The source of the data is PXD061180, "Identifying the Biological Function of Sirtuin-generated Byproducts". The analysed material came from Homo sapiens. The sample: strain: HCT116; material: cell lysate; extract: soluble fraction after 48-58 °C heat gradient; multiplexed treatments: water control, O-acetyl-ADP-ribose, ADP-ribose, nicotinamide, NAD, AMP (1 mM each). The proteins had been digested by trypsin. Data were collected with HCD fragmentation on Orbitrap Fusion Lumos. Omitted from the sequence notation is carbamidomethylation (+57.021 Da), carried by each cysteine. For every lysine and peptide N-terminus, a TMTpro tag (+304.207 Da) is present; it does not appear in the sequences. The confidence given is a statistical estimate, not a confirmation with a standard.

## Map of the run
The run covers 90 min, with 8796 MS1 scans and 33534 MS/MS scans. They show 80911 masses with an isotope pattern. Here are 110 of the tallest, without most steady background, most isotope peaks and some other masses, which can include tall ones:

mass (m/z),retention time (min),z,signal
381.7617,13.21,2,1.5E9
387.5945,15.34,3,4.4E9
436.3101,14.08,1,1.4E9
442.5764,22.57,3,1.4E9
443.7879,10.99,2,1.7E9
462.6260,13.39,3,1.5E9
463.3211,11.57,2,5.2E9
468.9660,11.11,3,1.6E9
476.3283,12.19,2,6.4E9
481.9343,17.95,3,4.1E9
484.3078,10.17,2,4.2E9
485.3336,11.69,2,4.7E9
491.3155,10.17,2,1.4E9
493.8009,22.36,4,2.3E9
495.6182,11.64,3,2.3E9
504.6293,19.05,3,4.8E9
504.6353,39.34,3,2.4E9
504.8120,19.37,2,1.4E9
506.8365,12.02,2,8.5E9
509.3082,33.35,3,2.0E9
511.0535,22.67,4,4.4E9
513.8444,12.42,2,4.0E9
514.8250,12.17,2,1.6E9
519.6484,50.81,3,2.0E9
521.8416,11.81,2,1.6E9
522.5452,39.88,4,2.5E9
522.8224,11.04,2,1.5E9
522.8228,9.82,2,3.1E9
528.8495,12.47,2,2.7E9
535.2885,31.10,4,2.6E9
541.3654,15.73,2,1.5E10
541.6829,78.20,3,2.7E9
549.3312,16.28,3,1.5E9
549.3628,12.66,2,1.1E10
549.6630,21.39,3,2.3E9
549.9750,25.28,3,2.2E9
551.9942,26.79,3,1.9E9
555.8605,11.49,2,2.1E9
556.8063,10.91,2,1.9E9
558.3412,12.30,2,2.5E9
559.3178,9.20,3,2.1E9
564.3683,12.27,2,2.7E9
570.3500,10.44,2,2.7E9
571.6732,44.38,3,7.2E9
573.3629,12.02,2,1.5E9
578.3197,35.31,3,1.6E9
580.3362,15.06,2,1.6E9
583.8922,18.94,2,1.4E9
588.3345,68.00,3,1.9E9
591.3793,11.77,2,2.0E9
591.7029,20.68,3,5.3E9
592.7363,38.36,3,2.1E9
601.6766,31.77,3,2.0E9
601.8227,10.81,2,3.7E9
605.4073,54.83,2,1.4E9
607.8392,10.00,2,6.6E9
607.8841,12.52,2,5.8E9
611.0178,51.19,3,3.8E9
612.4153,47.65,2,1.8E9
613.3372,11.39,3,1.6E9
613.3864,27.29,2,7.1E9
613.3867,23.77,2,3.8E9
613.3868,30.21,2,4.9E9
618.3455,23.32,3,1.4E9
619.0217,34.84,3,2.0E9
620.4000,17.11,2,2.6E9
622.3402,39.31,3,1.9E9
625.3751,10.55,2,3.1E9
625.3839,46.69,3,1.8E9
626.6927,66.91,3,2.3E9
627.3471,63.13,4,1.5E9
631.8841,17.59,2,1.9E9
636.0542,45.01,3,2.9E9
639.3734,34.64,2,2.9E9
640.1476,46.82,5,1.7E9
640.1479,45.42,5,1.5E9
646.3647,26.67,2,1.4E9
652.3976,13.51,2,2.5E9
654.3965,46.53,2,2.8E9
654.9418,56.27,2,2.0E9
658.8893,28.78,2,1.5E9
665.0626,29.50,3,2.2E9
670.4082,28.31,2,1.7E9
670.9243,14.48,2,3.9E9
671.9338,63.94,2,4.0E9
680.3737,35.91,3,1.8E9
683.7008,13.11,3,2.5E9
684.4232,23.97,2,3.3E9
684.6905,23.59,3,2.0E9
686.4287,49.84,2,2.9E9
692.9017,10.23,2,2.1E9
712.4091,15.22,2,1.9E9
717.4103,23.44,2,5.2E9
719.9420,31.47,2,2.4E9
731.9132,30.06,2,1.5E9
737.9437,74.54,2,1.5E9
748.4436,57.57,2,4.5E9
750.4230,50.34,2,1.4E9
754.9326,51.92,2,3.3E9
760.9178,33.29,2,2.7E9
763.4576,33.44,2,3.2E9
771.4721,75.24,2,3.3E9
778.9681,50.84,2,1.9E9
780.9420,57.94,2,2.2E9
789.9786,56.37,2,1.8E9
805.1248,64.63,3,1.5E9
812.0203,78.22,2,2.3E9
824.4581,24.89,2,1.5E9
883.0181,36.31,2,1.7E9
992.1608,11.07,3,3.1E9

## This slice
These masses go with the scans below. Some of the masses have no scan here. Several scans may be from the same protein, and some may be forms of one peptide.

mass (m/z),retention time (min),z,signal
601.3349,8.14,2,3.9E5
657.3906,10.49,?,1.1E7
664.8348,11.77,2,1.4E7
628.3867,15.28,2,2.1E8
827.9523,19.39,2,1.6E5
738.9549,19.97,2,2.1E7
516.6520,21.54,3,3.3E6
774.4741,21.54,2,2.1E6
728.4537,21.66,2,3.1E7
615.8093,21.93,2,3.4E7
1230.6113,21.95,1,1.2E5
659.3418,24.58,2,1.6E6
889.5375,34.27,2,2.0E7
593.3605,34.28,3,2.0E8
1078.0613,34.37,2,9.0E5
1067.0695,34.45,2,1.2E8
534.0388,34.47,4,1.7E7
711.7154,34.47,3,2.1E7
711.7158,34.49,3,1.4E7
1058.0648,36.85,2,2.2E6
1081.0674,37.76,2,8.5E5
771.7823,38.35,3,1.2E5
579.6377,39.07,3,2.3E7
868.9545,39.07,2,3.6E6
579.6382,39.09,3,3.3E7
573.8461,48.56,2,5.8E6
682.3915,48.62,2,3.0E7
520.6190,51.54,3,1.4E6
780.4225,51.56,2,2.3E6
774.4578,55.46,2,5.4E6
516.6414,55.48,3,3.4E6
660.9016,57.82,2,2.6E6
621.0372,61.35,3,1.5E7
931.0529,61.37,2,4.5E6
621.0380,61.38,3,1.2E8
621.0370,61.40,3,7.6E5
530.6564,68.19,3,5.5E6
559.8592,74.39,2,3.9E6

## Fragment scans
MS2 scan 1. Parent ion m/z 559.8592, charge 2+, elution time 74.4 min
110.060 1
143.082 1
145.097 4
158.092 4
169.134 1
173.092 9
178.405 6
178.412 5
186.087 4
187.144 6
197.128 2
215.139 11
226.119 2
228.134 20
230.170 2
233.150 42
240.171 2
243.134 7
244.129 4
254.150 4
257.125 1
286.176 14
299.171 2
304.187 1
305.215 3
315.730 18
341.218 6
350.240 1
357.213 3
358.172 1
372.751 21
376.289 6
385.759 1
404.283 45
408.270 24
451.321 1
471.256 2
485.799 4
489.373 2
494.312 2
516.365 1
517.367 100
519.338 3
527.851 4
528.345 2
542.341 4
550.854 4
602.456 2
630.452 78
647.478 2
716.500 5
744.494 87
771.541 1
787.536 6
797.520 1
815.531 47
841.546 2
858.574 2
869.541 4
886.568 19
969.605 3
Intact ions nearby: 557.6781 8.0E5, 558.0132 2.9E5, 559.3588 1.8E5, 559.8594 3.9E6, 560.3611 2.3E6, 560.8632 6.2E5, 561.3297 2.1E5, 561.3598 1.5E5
What each peak is: y2 = 233.150; y3 = 304.187; b1 = 404.283; b2 = 517.367; b3 = 630.452; b4 = 744.494; b5 = 815.531; b6 = 886.568; y2-H2O = 215.139; y3-H2O = 286.176; y4-H2O = 357.213; y5-H2O = 471.256; b5-H2O = 797.520; b6-NH3 = 869.541; b7-H2O = 969.605; a1 = 376.289; a2 = 489.373; a3 = 602.456; a4 = 716.500; a5 = 787.536; a6 = 858.574; parent-H2O(2+) = 550.854; internal AA = 143.082; internal AT-CO = 145.097; internal NA-CO = 158.092; internal AT = 173.092; internal NA = 186.087; internal AAT-H2O = 226.119; internal LN = 228.134; internal AAT = 244.129; internal NAA = 257.125; internal LNA = 299.171; internal ILN = 341.218; internal NAAT = 358.172; intact tag = 305.215
Putative peptide: VILNAATL
Estimated confidence: 99%

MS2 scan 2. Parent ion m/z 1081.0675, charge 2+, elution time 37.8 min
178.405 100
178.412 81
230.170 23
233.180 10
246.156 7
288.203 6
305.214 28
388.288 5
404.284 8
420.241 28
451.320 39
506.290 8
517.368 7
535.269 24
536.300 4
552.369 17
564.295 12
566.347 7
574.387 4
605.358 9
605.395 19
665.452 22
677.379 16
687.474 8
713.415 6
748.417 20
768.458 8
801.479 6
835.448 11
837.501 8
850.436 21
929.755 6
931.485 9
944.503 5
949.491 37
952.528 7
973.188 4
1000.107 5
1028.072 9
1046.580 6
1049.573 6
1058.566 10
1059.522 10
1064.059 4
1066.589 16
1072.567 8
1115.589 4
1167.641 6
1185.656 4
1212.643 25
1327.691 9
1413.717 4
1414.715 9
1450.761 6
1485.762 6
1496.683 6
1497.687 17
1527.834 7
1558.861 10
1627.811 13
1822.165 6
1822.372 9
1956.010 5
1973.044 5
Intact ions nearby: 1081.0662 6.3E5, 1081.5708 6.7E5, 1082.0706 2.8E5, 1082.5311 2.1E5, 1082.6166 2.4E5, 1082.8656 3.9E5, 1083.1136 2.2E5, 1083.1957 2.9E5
What each peak is: y1 = 451.320; y2 = 552.369; y3 = 665.452; y5 = 837.501; y6 = 952.528; y7 = 1115.589; y8 = 1212.643; y10 = 1413.717; b1 = 420.241; b3 = 564.295; b4 = 677.379; b5 = 748.417; b6 = 835.448; b7 = 949.491; b12 = 1496.683; b7-H2O = 931.485; a3 = 536.300; intact tag = 305.214
Putative peptide: DGSLASNPYS(fo)GDLTK
Estimated confidence: 90%

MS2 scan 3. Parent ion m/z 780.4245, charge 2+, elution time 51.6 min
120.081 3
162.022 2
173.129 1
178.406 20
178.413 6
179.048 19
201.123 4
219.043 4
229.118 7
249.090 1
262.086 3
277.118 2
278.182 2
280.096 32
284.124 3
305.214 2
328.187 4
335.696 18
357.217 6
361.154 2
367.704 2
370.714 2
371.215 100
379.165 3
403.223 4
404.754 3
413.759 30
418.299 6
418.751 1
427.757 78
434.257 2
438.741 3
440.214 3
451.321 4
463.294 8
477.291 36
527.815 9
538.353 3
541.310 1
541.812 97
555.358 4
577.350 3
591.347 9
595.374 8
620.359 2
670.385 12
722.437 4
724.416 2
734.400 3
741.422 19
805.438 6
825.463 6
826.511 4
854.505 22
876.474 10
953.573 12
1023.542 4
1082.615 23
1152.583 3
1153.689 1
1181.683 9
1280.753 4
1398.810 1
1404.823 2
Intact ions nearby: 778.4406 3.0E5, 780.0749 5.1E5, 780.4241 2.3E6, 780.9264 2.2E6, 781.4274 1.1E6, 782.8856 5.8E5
What each peak is: y1 = 179.048; y2 = 280.096; y3 = 379.165; b1 = 418.299; b2 = 555.358; b3 = 670.385; b4 = 741.422; b5 = 854.505; b5(2+) = 427.757; b6 = 953.573; b6(2+) = 477.291; b7 = 1082.615; b7(2+) = 541.812; b8 = 1181.683; b8(2+) = 591.347; b9 = 1280.753; y2-H2O = 262.086; y3-H2O = 361.154; b5-H2O(2+) = 418.751; a5 = 826.511; a8 = 1153.689; internal VT-CO = 173.129; internal VT = 201.123; internal VE = 229.118; internal VEV = 328.187; intact tag = 305.214
Putative peptide: LHDAIVEVVTC
Estimated confidence: 99%

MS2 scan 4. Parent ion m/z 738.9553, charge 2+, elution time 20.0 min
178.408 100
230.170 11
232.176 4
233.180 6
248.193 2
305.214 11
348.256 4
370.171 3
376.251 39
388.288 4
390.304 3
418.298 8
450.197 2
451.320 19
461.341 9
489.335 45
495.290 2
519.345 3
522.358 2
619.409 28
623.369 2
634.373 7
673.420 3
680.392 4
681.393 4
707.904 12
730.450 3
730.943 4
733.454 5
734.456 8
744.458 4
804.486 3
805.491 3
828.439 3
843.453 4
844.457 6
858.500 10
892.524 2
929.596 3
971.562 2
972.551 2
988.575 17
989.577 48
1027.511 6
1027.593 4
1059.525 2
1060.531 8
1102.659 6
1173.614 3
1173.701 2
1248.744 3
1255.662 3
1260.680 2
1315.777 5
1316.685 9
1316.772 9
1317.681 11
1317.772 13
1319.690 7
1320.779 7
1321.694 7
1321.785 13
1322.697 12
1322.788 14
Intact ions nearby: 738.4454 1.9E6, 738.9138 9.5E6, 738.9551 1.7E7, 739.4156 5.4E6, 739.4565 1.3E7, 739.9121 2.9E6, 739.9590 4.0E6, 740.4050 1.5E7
What each peak is: y1 = 451.320; y2 = 522.358; y3 = 619.409; y4 = 733.454; y5 = 804.486; y7 = 988.575; b1 = 376.251; b2 = 489.335; b4 = 673.420; b5 = 744.458; b6 = 858.500; a1 = 348.256; a2 = 461.341; internal PSAN = 370.171; intact tag = 305.214
Putative peptide: AIPSANPAK
Estimated confidence: 99%

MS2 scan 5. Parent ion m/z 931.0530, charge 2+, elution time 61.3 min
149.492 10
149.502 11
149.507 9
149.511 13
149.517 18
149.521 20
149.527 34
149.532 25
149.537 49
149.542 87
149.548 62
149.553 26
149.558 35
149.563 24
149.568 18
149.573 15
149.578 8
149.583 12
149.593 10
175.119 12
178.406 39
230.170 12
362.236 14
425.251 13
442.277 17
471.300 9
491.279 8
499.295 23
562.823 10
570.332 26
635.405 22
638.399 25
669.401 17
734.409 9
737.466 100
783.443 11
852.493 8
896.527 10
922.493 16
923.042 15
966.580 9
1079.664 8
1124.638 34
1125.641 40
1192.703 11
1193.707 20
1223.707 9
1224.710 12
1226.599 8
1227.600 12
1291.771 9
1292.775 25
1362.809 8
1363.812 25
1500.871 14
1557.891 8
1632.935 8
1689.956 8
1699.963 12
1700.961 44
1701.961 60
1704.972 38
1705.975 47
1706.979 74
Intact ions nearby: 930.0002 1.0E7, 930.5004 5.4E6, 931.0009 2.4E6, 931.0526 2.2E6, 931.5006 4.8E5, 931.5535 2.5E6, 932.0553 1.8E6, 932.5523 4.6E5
What each peak is: y1 = 175.119; y4 = 442.277; y6 = 638.399; y7 = 737.466; y8 = 852.493; y11 = 1192.703; y12 = 1291.771; y13 = 1362.809; b1 = 362.236; b2 = 499.295; b3 = 570.332; b4 = 669.401; b5 = 783.443; b6 = 896.527; b8 = 1124.638; b8(2+) = 562.823; b9 = 1223.707; y4-NH3 = 425.251; a2 = 471.300; b8 M+1 = 1125.641; b9 M+1 = 1224.710
Putative peptide: GHAVNLLDVPVPVAR
Estimated confidence: 99%

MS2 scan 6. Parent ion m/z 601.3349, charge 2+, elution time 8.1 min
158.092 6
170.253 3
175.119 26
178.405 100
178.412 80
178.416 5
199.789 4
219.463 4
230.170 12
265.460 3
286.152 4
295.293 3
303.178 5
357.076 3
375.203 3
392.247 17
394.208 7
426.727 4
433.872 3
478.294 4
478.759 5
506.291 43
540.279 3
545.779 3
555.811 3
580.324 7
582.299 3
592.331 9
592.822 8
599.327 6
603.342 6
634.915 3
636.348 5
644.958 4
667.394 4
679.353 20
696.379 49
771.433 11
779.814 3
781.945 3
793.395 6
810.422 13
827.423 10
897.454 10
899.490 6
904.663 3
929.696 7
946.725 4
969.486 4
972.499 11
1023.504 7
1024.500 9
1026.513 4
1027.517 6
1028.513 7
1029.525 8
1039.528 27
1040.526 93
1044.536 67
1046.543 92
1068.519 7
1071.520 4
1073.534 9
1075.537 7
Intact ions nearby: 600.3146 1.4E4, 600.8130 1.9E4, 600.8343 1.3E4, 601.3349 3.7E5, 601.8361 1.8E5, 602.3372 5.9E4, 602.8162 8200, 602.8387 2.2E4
What each peak is: y1 = 175.119; y3 = 303.178; y6 = 599.327; y7 = 696.379; y8 = 810.422; b1 = 392.247; b2 = 506.291; b3 = 603.342; b5 = 771.433; b6 = 899.490; y1-NH3 = 158.092; y3-NH3 = 286.152; y6-NH3 = 582.299; y7-NH3 = 679.353; y8-NH3 = 793.395; a2 = 478.294; parent-H2O(2+) = 592.331; parent-NH3(2+) = 592.822; internal PPAQ = 394.208
Putative peptide: SNPPAQGAR
Estimated confidence: 99%

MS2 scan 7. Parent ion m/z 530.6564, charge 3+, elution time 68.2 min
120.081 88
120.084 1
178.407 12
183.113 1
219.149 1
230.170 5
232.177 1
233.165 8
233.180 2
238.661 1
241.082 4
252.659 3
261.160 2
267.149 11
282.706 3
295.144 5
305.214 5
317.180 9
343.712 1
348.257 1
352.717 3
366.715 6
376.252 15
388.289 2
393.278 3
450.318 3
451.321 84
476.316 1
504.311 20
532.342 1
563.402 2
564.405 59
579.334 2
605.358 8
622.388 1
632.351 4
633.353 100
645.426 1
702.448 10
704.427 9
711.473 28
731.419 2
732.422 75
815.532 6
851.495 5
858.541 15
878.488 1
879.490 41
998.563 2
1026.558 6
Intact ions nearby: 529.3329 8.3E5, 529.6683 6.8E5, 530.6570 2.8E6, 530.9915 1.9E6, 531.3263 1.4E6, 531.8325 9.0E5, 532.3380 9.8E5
What each peak is: y1 = 451.321; y2 = 564.405; y2(2+) = 282.706; y3 = 711.473; y4 = 858.541; b1 = 376.252; b2 = 504.311; b3 = 633.353; b4 = 732.422; b5 = 879.490; b6 = 1026.558; a1 = 348.257; a2 = 476.316; a3 = 605.358; a4 = 704.427; a5 = 851.495; a6 = 998.563; internal FL-CO = 233.165; internal FL = 261.160; internal FF-CO = 267.149; internal FF = 295.144; F immonium = 120.081; intact tag = 305.214
Putative peptide: AQEVFFLK
Estimated confidence: 99%

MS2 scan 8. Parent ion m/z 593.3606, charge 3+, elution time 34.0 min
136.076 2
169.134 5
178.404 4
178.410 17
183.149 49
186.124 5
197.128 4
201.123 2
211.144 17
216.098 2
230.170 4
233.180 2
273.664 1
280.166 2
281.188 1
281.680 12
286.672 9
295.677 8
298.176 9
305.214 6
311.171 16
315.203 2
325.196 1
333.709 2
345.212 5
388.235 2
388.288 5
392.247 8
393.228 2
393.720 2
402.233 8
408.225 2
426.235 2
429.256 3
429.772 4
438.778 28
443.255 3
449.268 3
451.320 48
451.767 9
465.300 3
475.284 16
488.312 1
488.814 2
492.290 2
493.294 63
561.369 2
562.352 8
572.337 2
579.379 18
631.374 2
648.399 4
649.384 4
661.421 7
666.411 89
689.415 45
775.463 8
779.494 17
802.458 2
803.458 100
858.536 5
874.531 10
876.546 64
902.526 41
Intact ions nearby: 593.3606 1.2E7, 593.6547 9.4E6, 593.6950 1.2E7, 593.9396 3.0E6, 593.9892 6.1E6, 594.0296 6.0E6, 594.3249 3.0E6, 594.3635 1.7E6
What each peak is: y1 = 451.320; y2 = 579.379; y3 = 666.411; y3(2+) = 333.709; y4 = 779.494; y5 = 876.546; y5(2+) = 438.778; y6(2+) = 488.312; b1 = 392.247; b2 = 493.294; b4 = 689.415; b5 = 803.458; b6 = 902.526; y2-H2O = 561.369; y2-NH3(2+) = 281.680; y3-H2O = 648.399; y3-NH3 = 649.384; y3-NH3(2+) = 325.196; y5-H2O = 858.536; y5-H2O(2+) = 429.772; b2-H2O = 475.284; b3-H2O = 572.337; a2 = 465.300; a3 = 562.352; a4 = 661.421; a5 = 775.463; a6 = 874.531; internal PV-CO = 169.134; internal PI-CO = 183.149; internal PV = 197.128; internal IS = 201.123; internal PI = 211.144; internal SQ = 216.098; internal TPV-H2O = 280.166; internal TPV = 298.176; internal PVN = 311.171; internal PISQ = 426.235; intact tag = 305.214; y6(2+) M+1 = 488.814
Putative peptide: STPVNVPISQK
Estimated confidence: 99%

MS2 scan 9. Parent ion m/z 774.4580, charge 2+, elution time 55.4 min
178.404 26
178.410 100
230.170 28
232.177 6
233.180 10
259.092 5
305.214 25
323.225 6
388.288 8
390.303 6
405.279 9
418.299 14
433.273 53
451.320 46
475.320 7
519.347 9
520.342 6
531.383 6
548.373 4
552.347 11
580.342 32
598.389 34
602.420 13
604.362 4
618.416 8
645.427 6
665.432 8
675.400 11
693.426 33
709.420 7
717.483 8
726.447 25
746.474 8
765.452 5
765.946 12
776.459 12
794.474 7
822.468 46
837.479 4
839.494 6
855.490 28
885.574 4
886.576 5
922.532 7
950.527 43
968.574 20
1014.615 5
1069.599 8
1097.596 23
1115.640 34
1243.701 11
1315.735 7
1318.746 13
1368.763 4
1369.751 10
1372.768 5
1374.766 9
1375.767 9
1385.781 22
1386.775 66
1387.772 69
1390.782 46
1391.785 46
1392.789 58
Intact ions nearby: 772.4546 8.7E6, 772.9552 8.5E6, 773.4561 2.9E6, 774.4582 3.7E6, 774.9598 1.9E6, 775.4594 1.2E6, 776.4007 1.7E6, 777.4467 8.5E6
What each peak is: y1 = 451.320; y2 = 598.389; y3 = 726.447; y4 = 855.490; y5 = 968.574; y6 = 1115.640; b1 = 433.273; b2 = 580.342; b3 = 693.426; b4 = 822.468; b5 = 950.527; b6 = 1097.596; y3-NH3 = 709.420; y4-H2O = 837.479; a1 = 405.279; a2 = 552.347; a3 = 665.432; a4 = 794.474; a5 = 922.532; a6 = 1069.599; parent-H2O(2+) = 765.452; parent-NH3(2+) = 765.946; intact tag = 305.214
Putative peptide: QFLEQFK
Estimated confidence: 99%

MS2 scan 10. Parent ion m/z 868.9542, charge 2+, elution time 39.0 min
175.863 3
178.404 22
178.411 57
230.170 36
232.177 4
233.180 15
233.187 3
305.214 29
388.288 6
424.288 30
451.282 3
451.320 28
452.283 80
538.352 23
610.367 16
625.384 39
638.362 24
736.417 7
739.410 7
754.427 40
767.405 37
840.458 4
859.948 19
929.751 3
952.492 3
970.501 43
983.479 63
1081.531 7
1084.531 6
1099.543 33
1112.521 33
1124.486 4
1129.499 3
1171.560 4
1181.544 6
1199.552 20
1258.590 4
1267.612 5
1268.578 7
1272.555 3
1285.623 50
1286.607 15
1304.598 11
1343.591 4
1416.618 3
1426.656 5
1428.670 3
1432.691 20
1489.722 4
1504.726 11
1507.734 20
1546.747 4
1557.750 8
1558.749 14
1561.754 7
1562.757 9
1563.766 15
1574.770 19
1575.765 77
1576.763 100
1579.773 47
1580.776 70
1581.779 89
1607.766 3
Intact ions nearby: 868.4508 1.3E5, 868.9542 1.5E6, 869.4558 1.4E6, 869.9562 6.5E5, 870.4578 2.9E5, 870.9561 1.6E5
What each peak is: y1 = 451.320; y2 = 538.352; y3 = 625.384; y4 = 754.427; y6 = 970.501; y7 = 1099.543; y8 = 1285.623; b1 = 452.283; b2 = 638.362; b3 = 767.405; b5 = 983.479; b6 = 1112.521; b7 = 1199.552; y4-H2O = 736.417; y6-H2O = 952.492; y7-H2O = 1081.531; y8-H2O = 1267.612; b7-H2O = 1181.544; b8-H2O = 1268.578; a1 = 424.288; a2 = 610.367; a3 = 739.410; a6 = 1084.531; a7 = 1171.560; parent-H2O(2+) = 859.948; intact tag = 305.214
Putative peptide: FWETDESSK
Estimated confidence: 99%

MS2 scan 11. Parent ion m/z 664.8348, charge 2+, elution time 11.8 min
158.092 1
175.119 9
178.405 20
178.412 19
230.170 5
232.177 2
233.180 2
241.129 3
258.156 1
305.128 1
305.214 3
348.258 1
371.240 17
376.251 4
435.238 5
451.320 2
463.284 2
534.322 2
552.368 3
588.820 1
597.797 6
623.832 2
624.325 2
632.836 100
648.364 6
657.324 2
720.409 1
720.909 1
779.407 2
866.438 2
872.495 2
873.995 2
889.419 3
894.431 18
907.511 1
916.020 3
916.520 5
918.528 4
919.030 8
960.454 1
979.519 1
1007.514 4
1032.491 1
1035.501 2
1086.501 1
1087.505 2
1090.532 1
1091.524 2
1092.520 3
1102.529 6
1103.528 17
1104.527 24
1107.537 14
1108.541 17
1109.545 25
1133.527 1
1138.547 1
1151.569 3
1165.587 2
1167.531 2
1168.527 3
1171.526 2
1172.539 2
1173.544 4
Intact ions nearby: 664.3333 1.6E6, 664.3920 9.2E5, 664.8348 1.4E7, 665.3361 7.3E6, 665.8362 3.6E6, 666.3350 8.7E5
What each peak is: y1 = 175.119; y3 = 435.238; b1 = 376.251; b2 = 463.284; b3 = 534.322; b4 = 648.364; b5 = 779.407; b6 = 894.431; b7 = 1007.514; y1-NH3 = 158.092; y2-CH4SO = 258.156; y2-NH3 = 305.128; y3-CH4SO = 371.240; y8-CH4SO = 889.419; a1 = 348.258; a6 = 866.438; a7 = 979.519; parent-CH4SO(2+) = 632.836; intact tag = 305.214
Putative peptide: ASANMDLM(ox)R
Estimated confidence: 90%

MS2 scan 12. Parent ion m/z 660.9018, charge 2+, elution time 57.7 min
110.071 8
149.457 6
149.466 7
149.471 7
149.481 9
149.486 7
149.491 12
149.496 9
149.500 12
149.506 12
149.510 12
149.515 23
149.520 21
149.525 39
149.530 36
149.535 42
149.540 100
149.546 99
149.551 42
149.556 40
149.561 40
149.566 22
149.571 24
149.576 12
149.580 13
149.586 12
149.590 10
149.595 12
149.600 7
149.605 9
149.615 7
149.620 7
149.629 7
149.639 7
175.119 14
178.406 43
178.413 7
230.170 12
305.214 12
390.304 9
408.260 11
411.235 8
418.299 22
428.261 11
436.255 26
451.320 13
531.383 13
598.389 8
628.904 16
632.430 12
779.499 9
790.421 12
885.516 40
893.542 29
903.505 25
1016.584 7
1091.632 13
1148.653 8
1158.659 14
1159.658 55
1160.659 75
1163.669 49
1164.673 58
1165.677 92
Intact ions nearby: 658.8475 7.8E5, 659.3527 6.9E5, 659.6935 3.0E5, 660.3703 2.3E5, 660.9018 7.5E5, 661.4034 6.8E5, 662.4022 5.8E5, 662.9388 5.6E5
What each peak is: y1 = 175.119; y4 = 428.261; y7 = 790.421; y8 = 903.505; b1 = 418.299; b2 = 531.383; b3 = 632.430; b4 = 779.499; b5 = 893.542; y4-NH3 = 411.235; a1 = 390.304; intact tag = 305.214
Putative peptide: LITFNPVGR
Estimated confidence: 80%
Other possibilities: other (20%)

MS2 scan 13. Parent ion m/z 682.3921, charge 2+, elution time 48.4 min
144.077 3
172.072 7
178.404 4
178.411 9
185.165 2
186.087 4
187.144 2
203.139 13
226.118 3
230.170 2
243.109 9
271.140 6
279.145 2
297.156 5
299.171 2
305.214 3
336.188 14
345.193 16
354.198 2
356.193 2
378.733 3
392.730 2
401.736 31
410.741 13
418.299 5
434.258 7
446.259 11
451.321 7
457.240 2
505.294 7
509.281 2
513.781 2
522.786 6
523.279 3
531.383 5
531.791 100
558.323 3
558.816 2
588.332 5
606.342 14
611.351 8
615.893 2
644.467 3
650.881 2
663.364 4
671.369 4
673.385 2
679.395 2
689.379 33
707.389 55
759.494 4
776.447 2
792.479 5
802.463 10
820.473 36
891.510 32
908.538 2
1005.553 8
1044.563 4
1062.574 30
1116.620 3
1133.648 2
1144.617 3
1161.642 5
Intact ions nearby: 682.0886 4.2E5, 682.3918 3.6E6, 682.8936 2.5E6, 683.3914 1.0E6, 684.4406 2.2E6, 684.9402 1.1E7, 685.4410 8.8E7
What each peak is: y2 = 203.139; b1 = 434.258; b2 = 505.294; b3 = 606.342; b4 = 707.389; b5 = 820.473; b6 = 891.510; b7 = 1005.553; b8 = 1062.574; b9 = 1161.642; b3-H2O = 588.332; b4-H2O = 689.379; b5-H2O = 802.463; b8-H2O = 1044.563; b9-NH3 = 1144.617; a4 = 679.395; a5 = 792.479; a9 = 1133.648; parent-H2O(2+) = 673.385; internal NG-CO = 144.077; internal NG = 172.072; internal AN = 186.087; internal ANG = 243.109; internal NGV = 271.140; internal LAN = 299.171; internal LANG = 356.193; intact tag = 305.214
Putative peptide: EATTLANGVLA
Estimated confidence: 99%

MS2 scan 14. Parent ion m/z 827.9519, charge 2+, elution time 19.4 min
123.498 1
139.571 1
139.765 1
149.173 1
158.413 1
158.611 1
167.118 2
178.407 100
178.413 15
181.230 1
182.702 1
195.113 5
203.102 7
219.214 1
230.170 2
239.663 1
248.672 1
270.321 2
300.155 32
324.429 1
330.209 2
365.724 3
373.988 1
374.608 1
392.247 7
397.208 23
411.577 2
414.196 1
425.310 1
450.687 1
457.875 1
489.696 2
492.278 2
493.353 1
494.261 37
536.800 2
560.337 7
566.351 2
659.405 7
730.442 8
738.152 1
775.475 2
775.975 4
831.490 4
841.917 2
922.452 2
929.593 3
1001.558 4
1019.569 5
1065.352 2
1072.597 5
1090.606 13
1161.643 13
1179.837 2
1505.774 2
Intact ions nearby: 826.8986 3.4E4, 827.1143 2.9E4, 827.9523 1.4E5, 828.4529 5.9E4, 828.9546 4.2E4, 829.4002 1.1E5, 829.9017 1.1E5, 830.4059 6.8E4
What each peak is: y2 = 203.102; y3 = 300.155; y4 = 397.208; y5 = 494.261; b1 = 392.247; b3 = 560.337; b4 = 659.405; b5 = 730.442; b6 = 831.490; b8 = 1019.569; b9 = 1090.606; b10 = 1161.643; b8-H2O = 1001.558; b9-H2O = 1072.597; internal PP-CO = 167.118; internal PP = 195.113
Putative peptide: SPAVATSTAAPPPPS
Estimated confidence: 99%

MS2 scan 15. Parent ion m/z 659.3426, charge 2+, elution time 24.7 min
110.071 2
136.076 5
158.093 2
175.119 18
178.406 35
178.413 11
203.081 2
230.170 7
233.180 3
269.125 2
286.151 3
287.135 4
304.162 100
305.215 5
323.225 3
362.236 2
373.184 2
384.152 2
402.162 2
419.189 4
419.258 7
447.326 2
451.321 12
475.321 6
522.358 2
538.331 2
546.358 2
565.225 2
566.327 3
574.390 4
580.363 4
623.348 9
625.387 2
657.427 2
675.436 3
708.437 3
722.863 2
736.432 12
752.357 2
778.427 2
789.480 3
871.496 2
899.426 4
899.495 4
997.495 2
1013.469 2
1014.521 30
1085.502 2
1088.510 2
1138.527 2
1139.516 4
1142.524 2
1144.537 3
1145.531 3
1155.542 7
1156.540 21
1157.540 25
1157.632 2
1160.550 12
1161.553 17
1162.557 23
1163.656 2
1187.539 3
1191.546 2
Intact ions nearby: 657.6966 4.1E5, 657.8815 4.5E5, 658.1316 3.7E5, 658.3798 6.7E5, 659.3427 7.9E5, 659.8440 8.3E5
What each peak is: y1 = 175.119; y2 = 304.162; y3 = 419.189; y6 = 752.357; y7 = 899.426; b1 = 419.258; b2 = 566.327; b3 = 623.348; b4 = 736.432; b5 = 899.495; b6 = 1014.521; y1-NH3 = 158.093; y2-H2O = 286.151; y2-NH3 = 287.135; y3-NH3 = 402.162; y4-NH3 = 565.225; b6-NH3 = 997.495; a2 = 538.331; a4 = 708.437; a5 = 871.496; Y immonium = 136.076; intact tag = 305.215
Putative peptide: NFGLYN(deam)ER
Estimated confidence: 99%

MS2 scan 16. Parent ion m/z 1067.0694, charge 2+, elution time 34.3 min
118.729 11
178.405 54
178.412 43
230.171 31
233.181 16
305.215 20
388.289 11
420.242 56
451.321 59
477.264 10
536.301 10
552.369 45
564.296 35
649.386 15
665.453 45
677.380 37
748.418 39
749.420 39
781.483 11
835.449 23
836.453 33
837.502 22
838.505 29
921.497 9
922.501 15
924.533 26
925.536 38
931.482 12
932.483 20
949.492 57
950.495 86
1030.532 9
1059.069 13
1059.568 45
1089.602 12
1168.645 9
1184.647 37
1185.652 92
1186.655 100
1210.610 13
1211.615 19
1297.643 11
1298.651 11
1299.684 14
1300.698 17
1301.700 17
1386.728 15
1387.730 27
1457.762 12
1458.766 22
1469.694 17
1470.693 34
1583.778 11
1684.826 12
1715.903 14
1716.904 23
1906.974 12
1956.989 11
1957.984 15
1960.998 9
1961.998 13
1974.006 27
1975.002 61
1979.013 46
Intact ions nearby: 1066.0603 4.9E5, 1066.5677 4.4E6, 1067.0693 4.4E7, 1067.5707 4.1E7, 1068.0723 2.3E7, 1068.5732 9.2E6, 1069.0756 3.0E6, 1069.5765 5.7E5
Relative to scan 2, the neutral mass is about 28.00 Da lighter. Recurring here: that scan's b4, b5, b6, b7, y1, y2, y3 and y5. Moved by the same mass: that scan's y6 to 924.533, y8 to 1184.647.
What each peak is: y1 = 451.321; y2 = 552.369; y3 = 665.453; y5 = 837.502; y6 = 924.533; y8 = 1184.647; b1 = 420.242; b2 = 477.264; b3 = 564.296; b4 = 677.380; b5 = 748.418; b6 = 835.449; b7 = 949.492; b7-H2O = 931.482; a3 = 536.301; a4 = 649.386; a7 = 921.497; intact tag = 305.215
Putative peptide: DGSLASNPYSGDLTK
Estimated confidence: 99%

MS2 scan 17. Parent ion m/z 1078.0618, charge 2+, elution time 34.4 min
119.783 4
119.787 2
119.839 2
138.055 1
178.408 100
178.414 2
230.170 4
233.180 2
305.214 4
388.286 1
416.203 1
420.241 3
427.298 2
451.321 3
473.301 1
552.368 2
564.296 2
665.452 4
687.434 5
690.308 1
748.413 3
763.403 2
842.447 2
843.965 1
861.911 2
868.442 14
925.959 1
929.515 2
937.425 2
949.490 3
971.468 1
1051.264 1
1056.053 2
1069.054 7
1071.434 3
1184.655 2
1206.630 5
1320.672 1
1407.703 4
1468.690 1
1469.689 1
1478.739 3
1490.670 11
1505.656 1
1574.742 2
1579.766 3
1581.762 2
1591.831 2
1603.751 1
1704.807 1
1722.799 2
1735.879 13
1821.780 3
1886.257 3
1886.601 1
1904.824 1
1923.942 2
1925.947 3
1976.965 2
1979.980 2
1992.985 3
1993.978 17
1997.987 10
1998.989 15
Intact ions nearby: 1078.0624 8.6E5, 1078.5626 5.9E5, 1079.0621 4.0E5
Compared with scan 16, this peptide measures about 21.98 Da heavier. Recurring here: scan 16's b1, b3, b5, b7, y1, y2 and y3. Moved by the same mass: scan 16's y8 to 1206.630.
What each peak is: y1 = 451.321; y2 = 552.368; y3 = 665.452; y8 = 1206.630; y9 = 1320.672; y10 = 1407.703; y11 = 1478.739; y12 = 1591.831; y14 = 1735.879; y14(2+) = 868.442; b1 = 420.241; b3 = 564.296; b5 = 748.413; b7 = 949.490; b12 = 1490.670; b13 = 1603.751; b14 = 1704.807; parent-H2O(2+) = 1069.054; intact tag = 305.214
Putative peptide: DGSLASNPYSGDLTK + a sodium ion in place of a proton (+21.982 Da) (site open)
Estimated confidence: 90%

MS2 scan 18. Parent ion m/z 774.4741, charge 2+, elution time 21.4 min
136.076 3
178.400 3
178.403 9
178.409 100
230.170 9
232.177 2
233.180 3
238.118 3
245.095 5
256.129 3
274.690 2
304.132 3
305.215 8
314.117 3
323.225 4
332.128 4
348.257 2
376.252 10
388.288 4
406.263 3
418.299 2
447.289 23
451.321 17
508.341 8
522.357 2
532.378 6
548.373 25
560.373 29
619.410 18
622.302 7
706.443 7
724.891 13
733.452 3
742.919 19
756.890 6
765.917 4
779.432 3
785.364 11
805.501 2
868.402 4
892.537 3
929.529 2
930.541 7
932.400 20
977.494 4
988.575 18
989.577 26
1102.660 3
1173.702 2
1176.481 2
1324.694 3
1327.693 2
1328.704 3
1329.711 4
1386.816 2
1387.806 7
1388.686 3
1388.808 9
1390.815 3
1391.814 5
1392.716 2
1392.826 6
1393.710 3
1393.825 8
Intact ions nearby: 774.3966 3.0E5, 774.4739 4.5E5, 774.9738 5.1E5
Against scan 4, the neutral mass is about 71.04 Da heavier. Shared peaks include that scan's b1, y1, y2, y3, y4 and y7. Shifted by that mass: scan 4's b2 to 560.373 (b3 here).
What each peak is: y1 = 451.321; y2 = 522.357; y3 = 619.410; y4 = 733.452; y7 = 988.575; b1 = 376.252; b2 = 447.289; b3 = 560.373; a1 = 348.257; a3 = 532.378; internal PSA-H2O = 238.118; internal PSA = 256.129; intact tag = 305.215
Putative peptide: AAIPSANPAK
Estimated confidence: 99%

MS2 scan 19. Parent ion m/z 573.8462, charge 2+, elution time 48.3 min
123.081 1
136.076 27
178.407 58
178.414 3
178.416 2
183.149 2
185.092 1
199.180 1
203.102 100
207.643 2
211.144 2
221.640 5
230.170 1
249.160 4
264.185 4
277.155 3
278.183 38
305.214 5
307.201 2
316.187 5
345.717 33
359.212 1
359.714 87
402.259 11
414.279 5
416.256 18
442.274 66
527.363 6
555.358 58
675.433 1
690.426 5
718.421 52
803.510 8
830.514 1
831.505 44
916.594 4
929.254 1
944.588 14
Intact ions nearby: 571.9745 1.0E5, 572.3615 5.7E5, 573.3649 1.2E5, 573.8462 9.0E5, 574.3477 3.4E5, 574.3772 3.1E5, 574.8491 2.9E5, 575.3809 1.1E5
What each peak is: y2 = 203.102; y3 = 316.187; b1 = 442.274; b2 = 555.358; b3 = 718.421; b4 = 831.505; b4(2+) = 416.256; b5 = 944.588; y2-H2O = 185.092; a1 = 414.279; a2 = 527.363; a3 = 690.426; a4 = 803.510; a5 = 916.594; internal LP-CO = 183.149; internal LP = 211.144; internal IY-CO = 249.160; internal IY = 277.155; Y immonium = 136.076; intact tag = 305.214
Putative peptide: HIYLLPS
Estimated confidence: 95%

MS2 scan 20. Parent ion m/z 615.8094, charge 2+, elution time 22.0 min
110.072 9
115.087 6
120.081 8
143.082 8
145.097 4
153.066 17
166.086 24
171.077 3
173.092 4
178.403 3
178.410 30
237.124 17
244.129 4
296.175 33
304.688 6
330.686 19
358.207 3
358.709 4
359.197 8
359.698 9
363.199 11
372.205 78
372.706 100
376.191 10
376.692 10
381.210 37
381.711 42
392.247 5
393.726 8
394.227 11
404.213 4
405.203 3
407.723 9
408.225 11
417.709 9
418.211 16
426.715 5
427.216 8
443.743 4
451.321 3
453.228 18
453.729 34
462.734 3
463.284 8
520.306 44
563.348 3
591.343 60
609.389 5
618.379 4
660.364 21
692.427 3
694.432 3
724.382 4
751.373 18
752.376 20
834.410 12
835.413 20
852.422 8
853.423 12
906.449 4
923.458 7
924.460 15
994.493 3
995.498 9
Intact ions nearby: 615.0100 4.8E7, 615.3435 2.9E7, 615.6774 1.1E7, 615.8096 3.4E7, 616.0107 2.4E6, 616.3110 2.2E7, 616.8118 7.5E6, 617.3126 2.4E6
What each peak is: y1 = 166.086; y2 = 237.124; b1 = 392.247; b2 = 463.284; b3 = 520.306; b4 = 591.343; b5 = 751.373; b6 = 852.422; b7 = 923.458; b8 = 994.493; b6-H2O = 834.410; a4 = 563.348; internal TAA = 244.129; F immonium = 120.081
Putative peptide: SAGACTAAAF
Estimated confidence: 99%

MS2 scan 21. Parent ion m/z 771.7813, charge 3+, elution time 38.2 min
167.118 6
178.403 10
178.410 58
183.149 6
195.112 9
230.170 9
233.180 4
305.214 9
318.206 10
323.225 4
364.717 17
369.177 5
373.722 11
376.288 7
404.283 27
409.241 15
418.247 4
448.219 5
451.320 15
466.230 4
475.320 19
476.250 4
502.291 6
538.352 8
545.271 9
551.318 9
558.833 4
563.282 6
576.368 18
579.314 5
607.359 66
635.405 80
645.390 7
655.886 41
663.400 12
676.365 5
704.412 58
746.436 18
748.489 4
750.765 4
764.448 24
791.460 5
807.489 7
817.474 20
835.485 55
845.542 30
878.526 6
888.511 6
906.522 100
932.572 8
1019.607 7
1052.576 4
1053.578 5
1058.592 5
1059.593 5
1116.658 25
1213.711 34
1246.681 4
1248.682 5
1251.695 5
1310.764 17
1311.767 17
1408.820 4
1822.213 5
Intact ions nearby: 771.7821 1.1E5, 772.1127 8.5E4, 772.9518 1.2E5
What each peak is: y1 = 451.320; y2 = 538.352; y3 = 635.405; y3(2+) = 318.206; y4 = 748.489; y5 = 845.542; y6 = 932.572; y7 = 1019.607; y8 = 1116.658; y8(2+) = 558.833; y9 = 1213.711; y9(2+) = 607.359; y10 = 1310.764; y10(2+) = 655.886; y11(2+) = 704.412; b1 = 404.283; b2 = 475.320; b3 = 576.368; b4 = 663.400; b5 = 764.448; b6 = 835.485; b7 = 906.522; b4-H2O = 645.390; b5-H2O = 746.436; b6-H2O = 817.474; b7-H2O = 888.511; a1 = 376.288; a6 = 807.489; a7 = 878.526; internal PP-CO = 167.118; internal PP = 195.112; internal PPSS = 369.177; internal PPPSS = 466.230; internal PPPPS = 476.250; internal PPPPSS = 563.282; internal PPSSPL = 579.314; intact tag = 305.214; y10 M+1 = 1311.767
Putative peptide: VATSTAAPPPPSSPLPSK
Estimated confidence: 99%

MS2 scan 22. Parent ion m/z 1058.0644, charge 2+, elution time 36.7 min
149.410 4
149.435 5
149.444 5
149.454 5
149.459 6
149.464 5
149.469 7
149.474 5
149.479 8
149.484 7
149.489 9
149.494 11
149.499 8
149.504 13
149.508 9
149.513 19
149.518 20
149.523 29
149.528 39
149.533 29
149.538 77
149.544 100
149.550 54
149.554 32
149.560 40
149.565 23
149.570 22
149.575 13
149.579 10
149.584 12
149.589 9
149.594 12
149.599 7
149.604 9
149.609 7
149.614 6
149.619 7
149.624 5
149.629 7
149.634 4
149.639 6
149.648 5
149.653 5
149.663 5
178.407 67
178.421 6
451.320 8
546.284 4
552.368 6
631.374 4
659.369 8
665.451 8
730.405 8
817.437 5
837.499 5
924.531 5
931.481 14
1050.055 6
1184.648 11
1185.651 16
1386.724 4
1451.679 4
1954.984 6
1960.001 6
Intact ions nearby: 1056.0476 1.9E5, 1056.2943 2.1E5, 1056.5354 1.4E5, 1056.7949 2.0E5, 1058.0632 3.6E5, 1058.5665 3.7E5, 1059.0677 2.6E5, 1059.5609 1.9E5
What each peak is: y1 = 451.320; y2 = 552.368; y3 = 665.451; y5 = 837.499; y6 = 924.531; y8 = 1184.648; b3 = 546.284; b4 = 659.369; b5 = 730.405; b6 = 817.437; b7 = 931.481; a4 = 631.374
Putative peptide: D(-h2o)GSLASNPYSGDLTK
Estimated confidence: 25%
Other possibilities: DGS(-h2o)LASNPYSGDLTK (15%); other (60%)
The site of the modification is ambiguous.

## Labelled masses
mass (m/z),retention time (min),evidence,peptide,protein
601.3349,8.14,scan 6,SNPPAQGAR,GOT1
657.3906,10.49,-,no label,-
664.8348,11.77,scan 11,ASANMDLM(ox)R,LAP3
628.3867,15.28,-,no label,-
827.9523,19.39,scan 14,SPAVATSTAAPPPPS,UBAP2L
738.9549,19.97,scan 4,AIPSANPAK,PDCD6IP
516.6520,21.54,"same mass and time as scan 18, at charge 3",AAIPSANPAK,PDCD6IP
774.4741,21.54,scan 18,AAIPSANPAK,PDCD6IP
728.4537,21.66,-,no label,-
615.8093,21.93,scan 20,SAGACTAAAF,LAP3
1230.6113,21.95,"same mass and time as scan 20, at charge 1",SAGACTAAAF,LAP3
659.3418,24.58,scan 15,NFGLYN(deam)ER,GOT1
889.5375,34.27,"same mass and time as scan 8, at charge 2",STPVNVPISQK,PDCD6IP
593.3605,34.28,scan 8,STPVNVPISQK,PDCD6IP
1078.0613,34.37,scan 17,DGSLASNPYSGDLTK with a sodium ion in place of a proton (+21.982 Da) (unlocalised),UBAP2L
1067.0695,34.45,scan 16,DGSLASNPYSGDLTK,UBAP2L
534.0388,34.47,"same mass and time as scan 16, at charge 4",DGSLASNPYSGDLTK,UBAP2L
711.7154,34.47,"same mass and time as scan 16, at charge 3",DGSLASNPYSGDLTK,UBAP2L
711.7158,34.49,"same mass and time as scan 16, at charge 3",DGSLASNPYSGDLTK,UBAP2L
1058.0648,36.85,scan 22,D(-h2o)GSLASNPYSGDLTK (only a guess),"UBAP2L, if the peptide is right"
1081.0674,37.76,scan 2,DGSLASNPYS(fo)GDLTK,UBAP2L
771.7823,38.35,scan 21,VATSTAAPPPPSSPLPSK,UBAP2L
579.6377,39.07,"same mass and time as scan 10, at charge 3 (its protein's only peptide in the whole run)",FWETDESSK,PUM1 (rests on one peptide)
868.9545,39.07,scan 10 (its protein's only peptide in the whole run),FWETDESSK,PUM1 (rests on one peptide)
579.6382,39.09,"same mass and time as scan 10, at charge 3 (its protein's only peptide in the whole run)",FWETDESSK,PUM1 (rests on one peptide)
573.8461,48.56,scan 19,HIYLLPS,GOT1 (or a close relative)
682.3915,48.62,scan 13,EATTLANGVLA,PDCD6IP
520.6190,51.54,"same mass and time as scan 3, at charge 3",LHDAIVEVVTC,DNM1L
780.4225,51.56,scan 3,LHDAIVEVVTC,DNM1L
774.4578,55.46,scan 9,QFLEQFK,UBAP2L
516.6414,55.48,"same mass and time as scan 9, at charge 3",QFLEQFK,UBAP2L
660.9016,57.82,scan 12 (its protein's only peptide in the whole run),LITFNPVGR (uncertain),"VIRMA, if the peptide is right (rests on one peptide)"
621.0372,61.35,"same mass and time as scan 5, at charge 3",GHAVNLLDVPVPVAR,DNM1L
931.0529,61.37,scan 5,GHAVNLLDVPVPVAR,DNM1L
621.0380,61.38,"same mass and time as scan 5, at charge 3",GHAVNLLDVPVPVAR,DNM1L
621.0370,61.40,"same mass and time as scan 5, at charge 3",GHAVNLLDVPVPVAR,DNM1L
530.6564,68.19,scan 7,AQEVFFLK,PDCD6IP
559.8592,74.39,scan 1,VILNAATL,LAP3

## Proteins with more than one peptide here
- Scans 1, 11 and 20: 3 peptides of Cytosol aminopeptidase (LAP3, P28838). These scans cover residues 295-303, 385-392 and 458-467 of its 519 residues.
- Scans 2, 9, 14, 16, 17 and 21: 4 peptides of Ubiquitin-associated protein 2-like (UBAP2L, Q14157). These scans cover residues 361-367, 439-459 and 850-864 of its 1087 residues. Scan 22 may belong here too.
- Scans 3 and 5: 2 peptides of Dynamin-1-like protein (DNM1L, O00429). These scans cover residues 460-470 and 620-634 of its 736 residues.
- Scans 4, 7, 8, 13 and 18: 5 peptides of Programmed cell death 6-interacting protein (PDCD6IP, Q8WUM4). These scans cover residues 195-202, 340-350, 387-397 and 532-541 of its 868 residues.
- Scans 6, 15 and 19: 3 peptides of Aspartate aminotransferase, cytoplasmic (GOT1, P17174). These scans cover residues 260-267, 297-305 and 379-385 of its 413 residues. 1 of the peptides could also come from a close relative.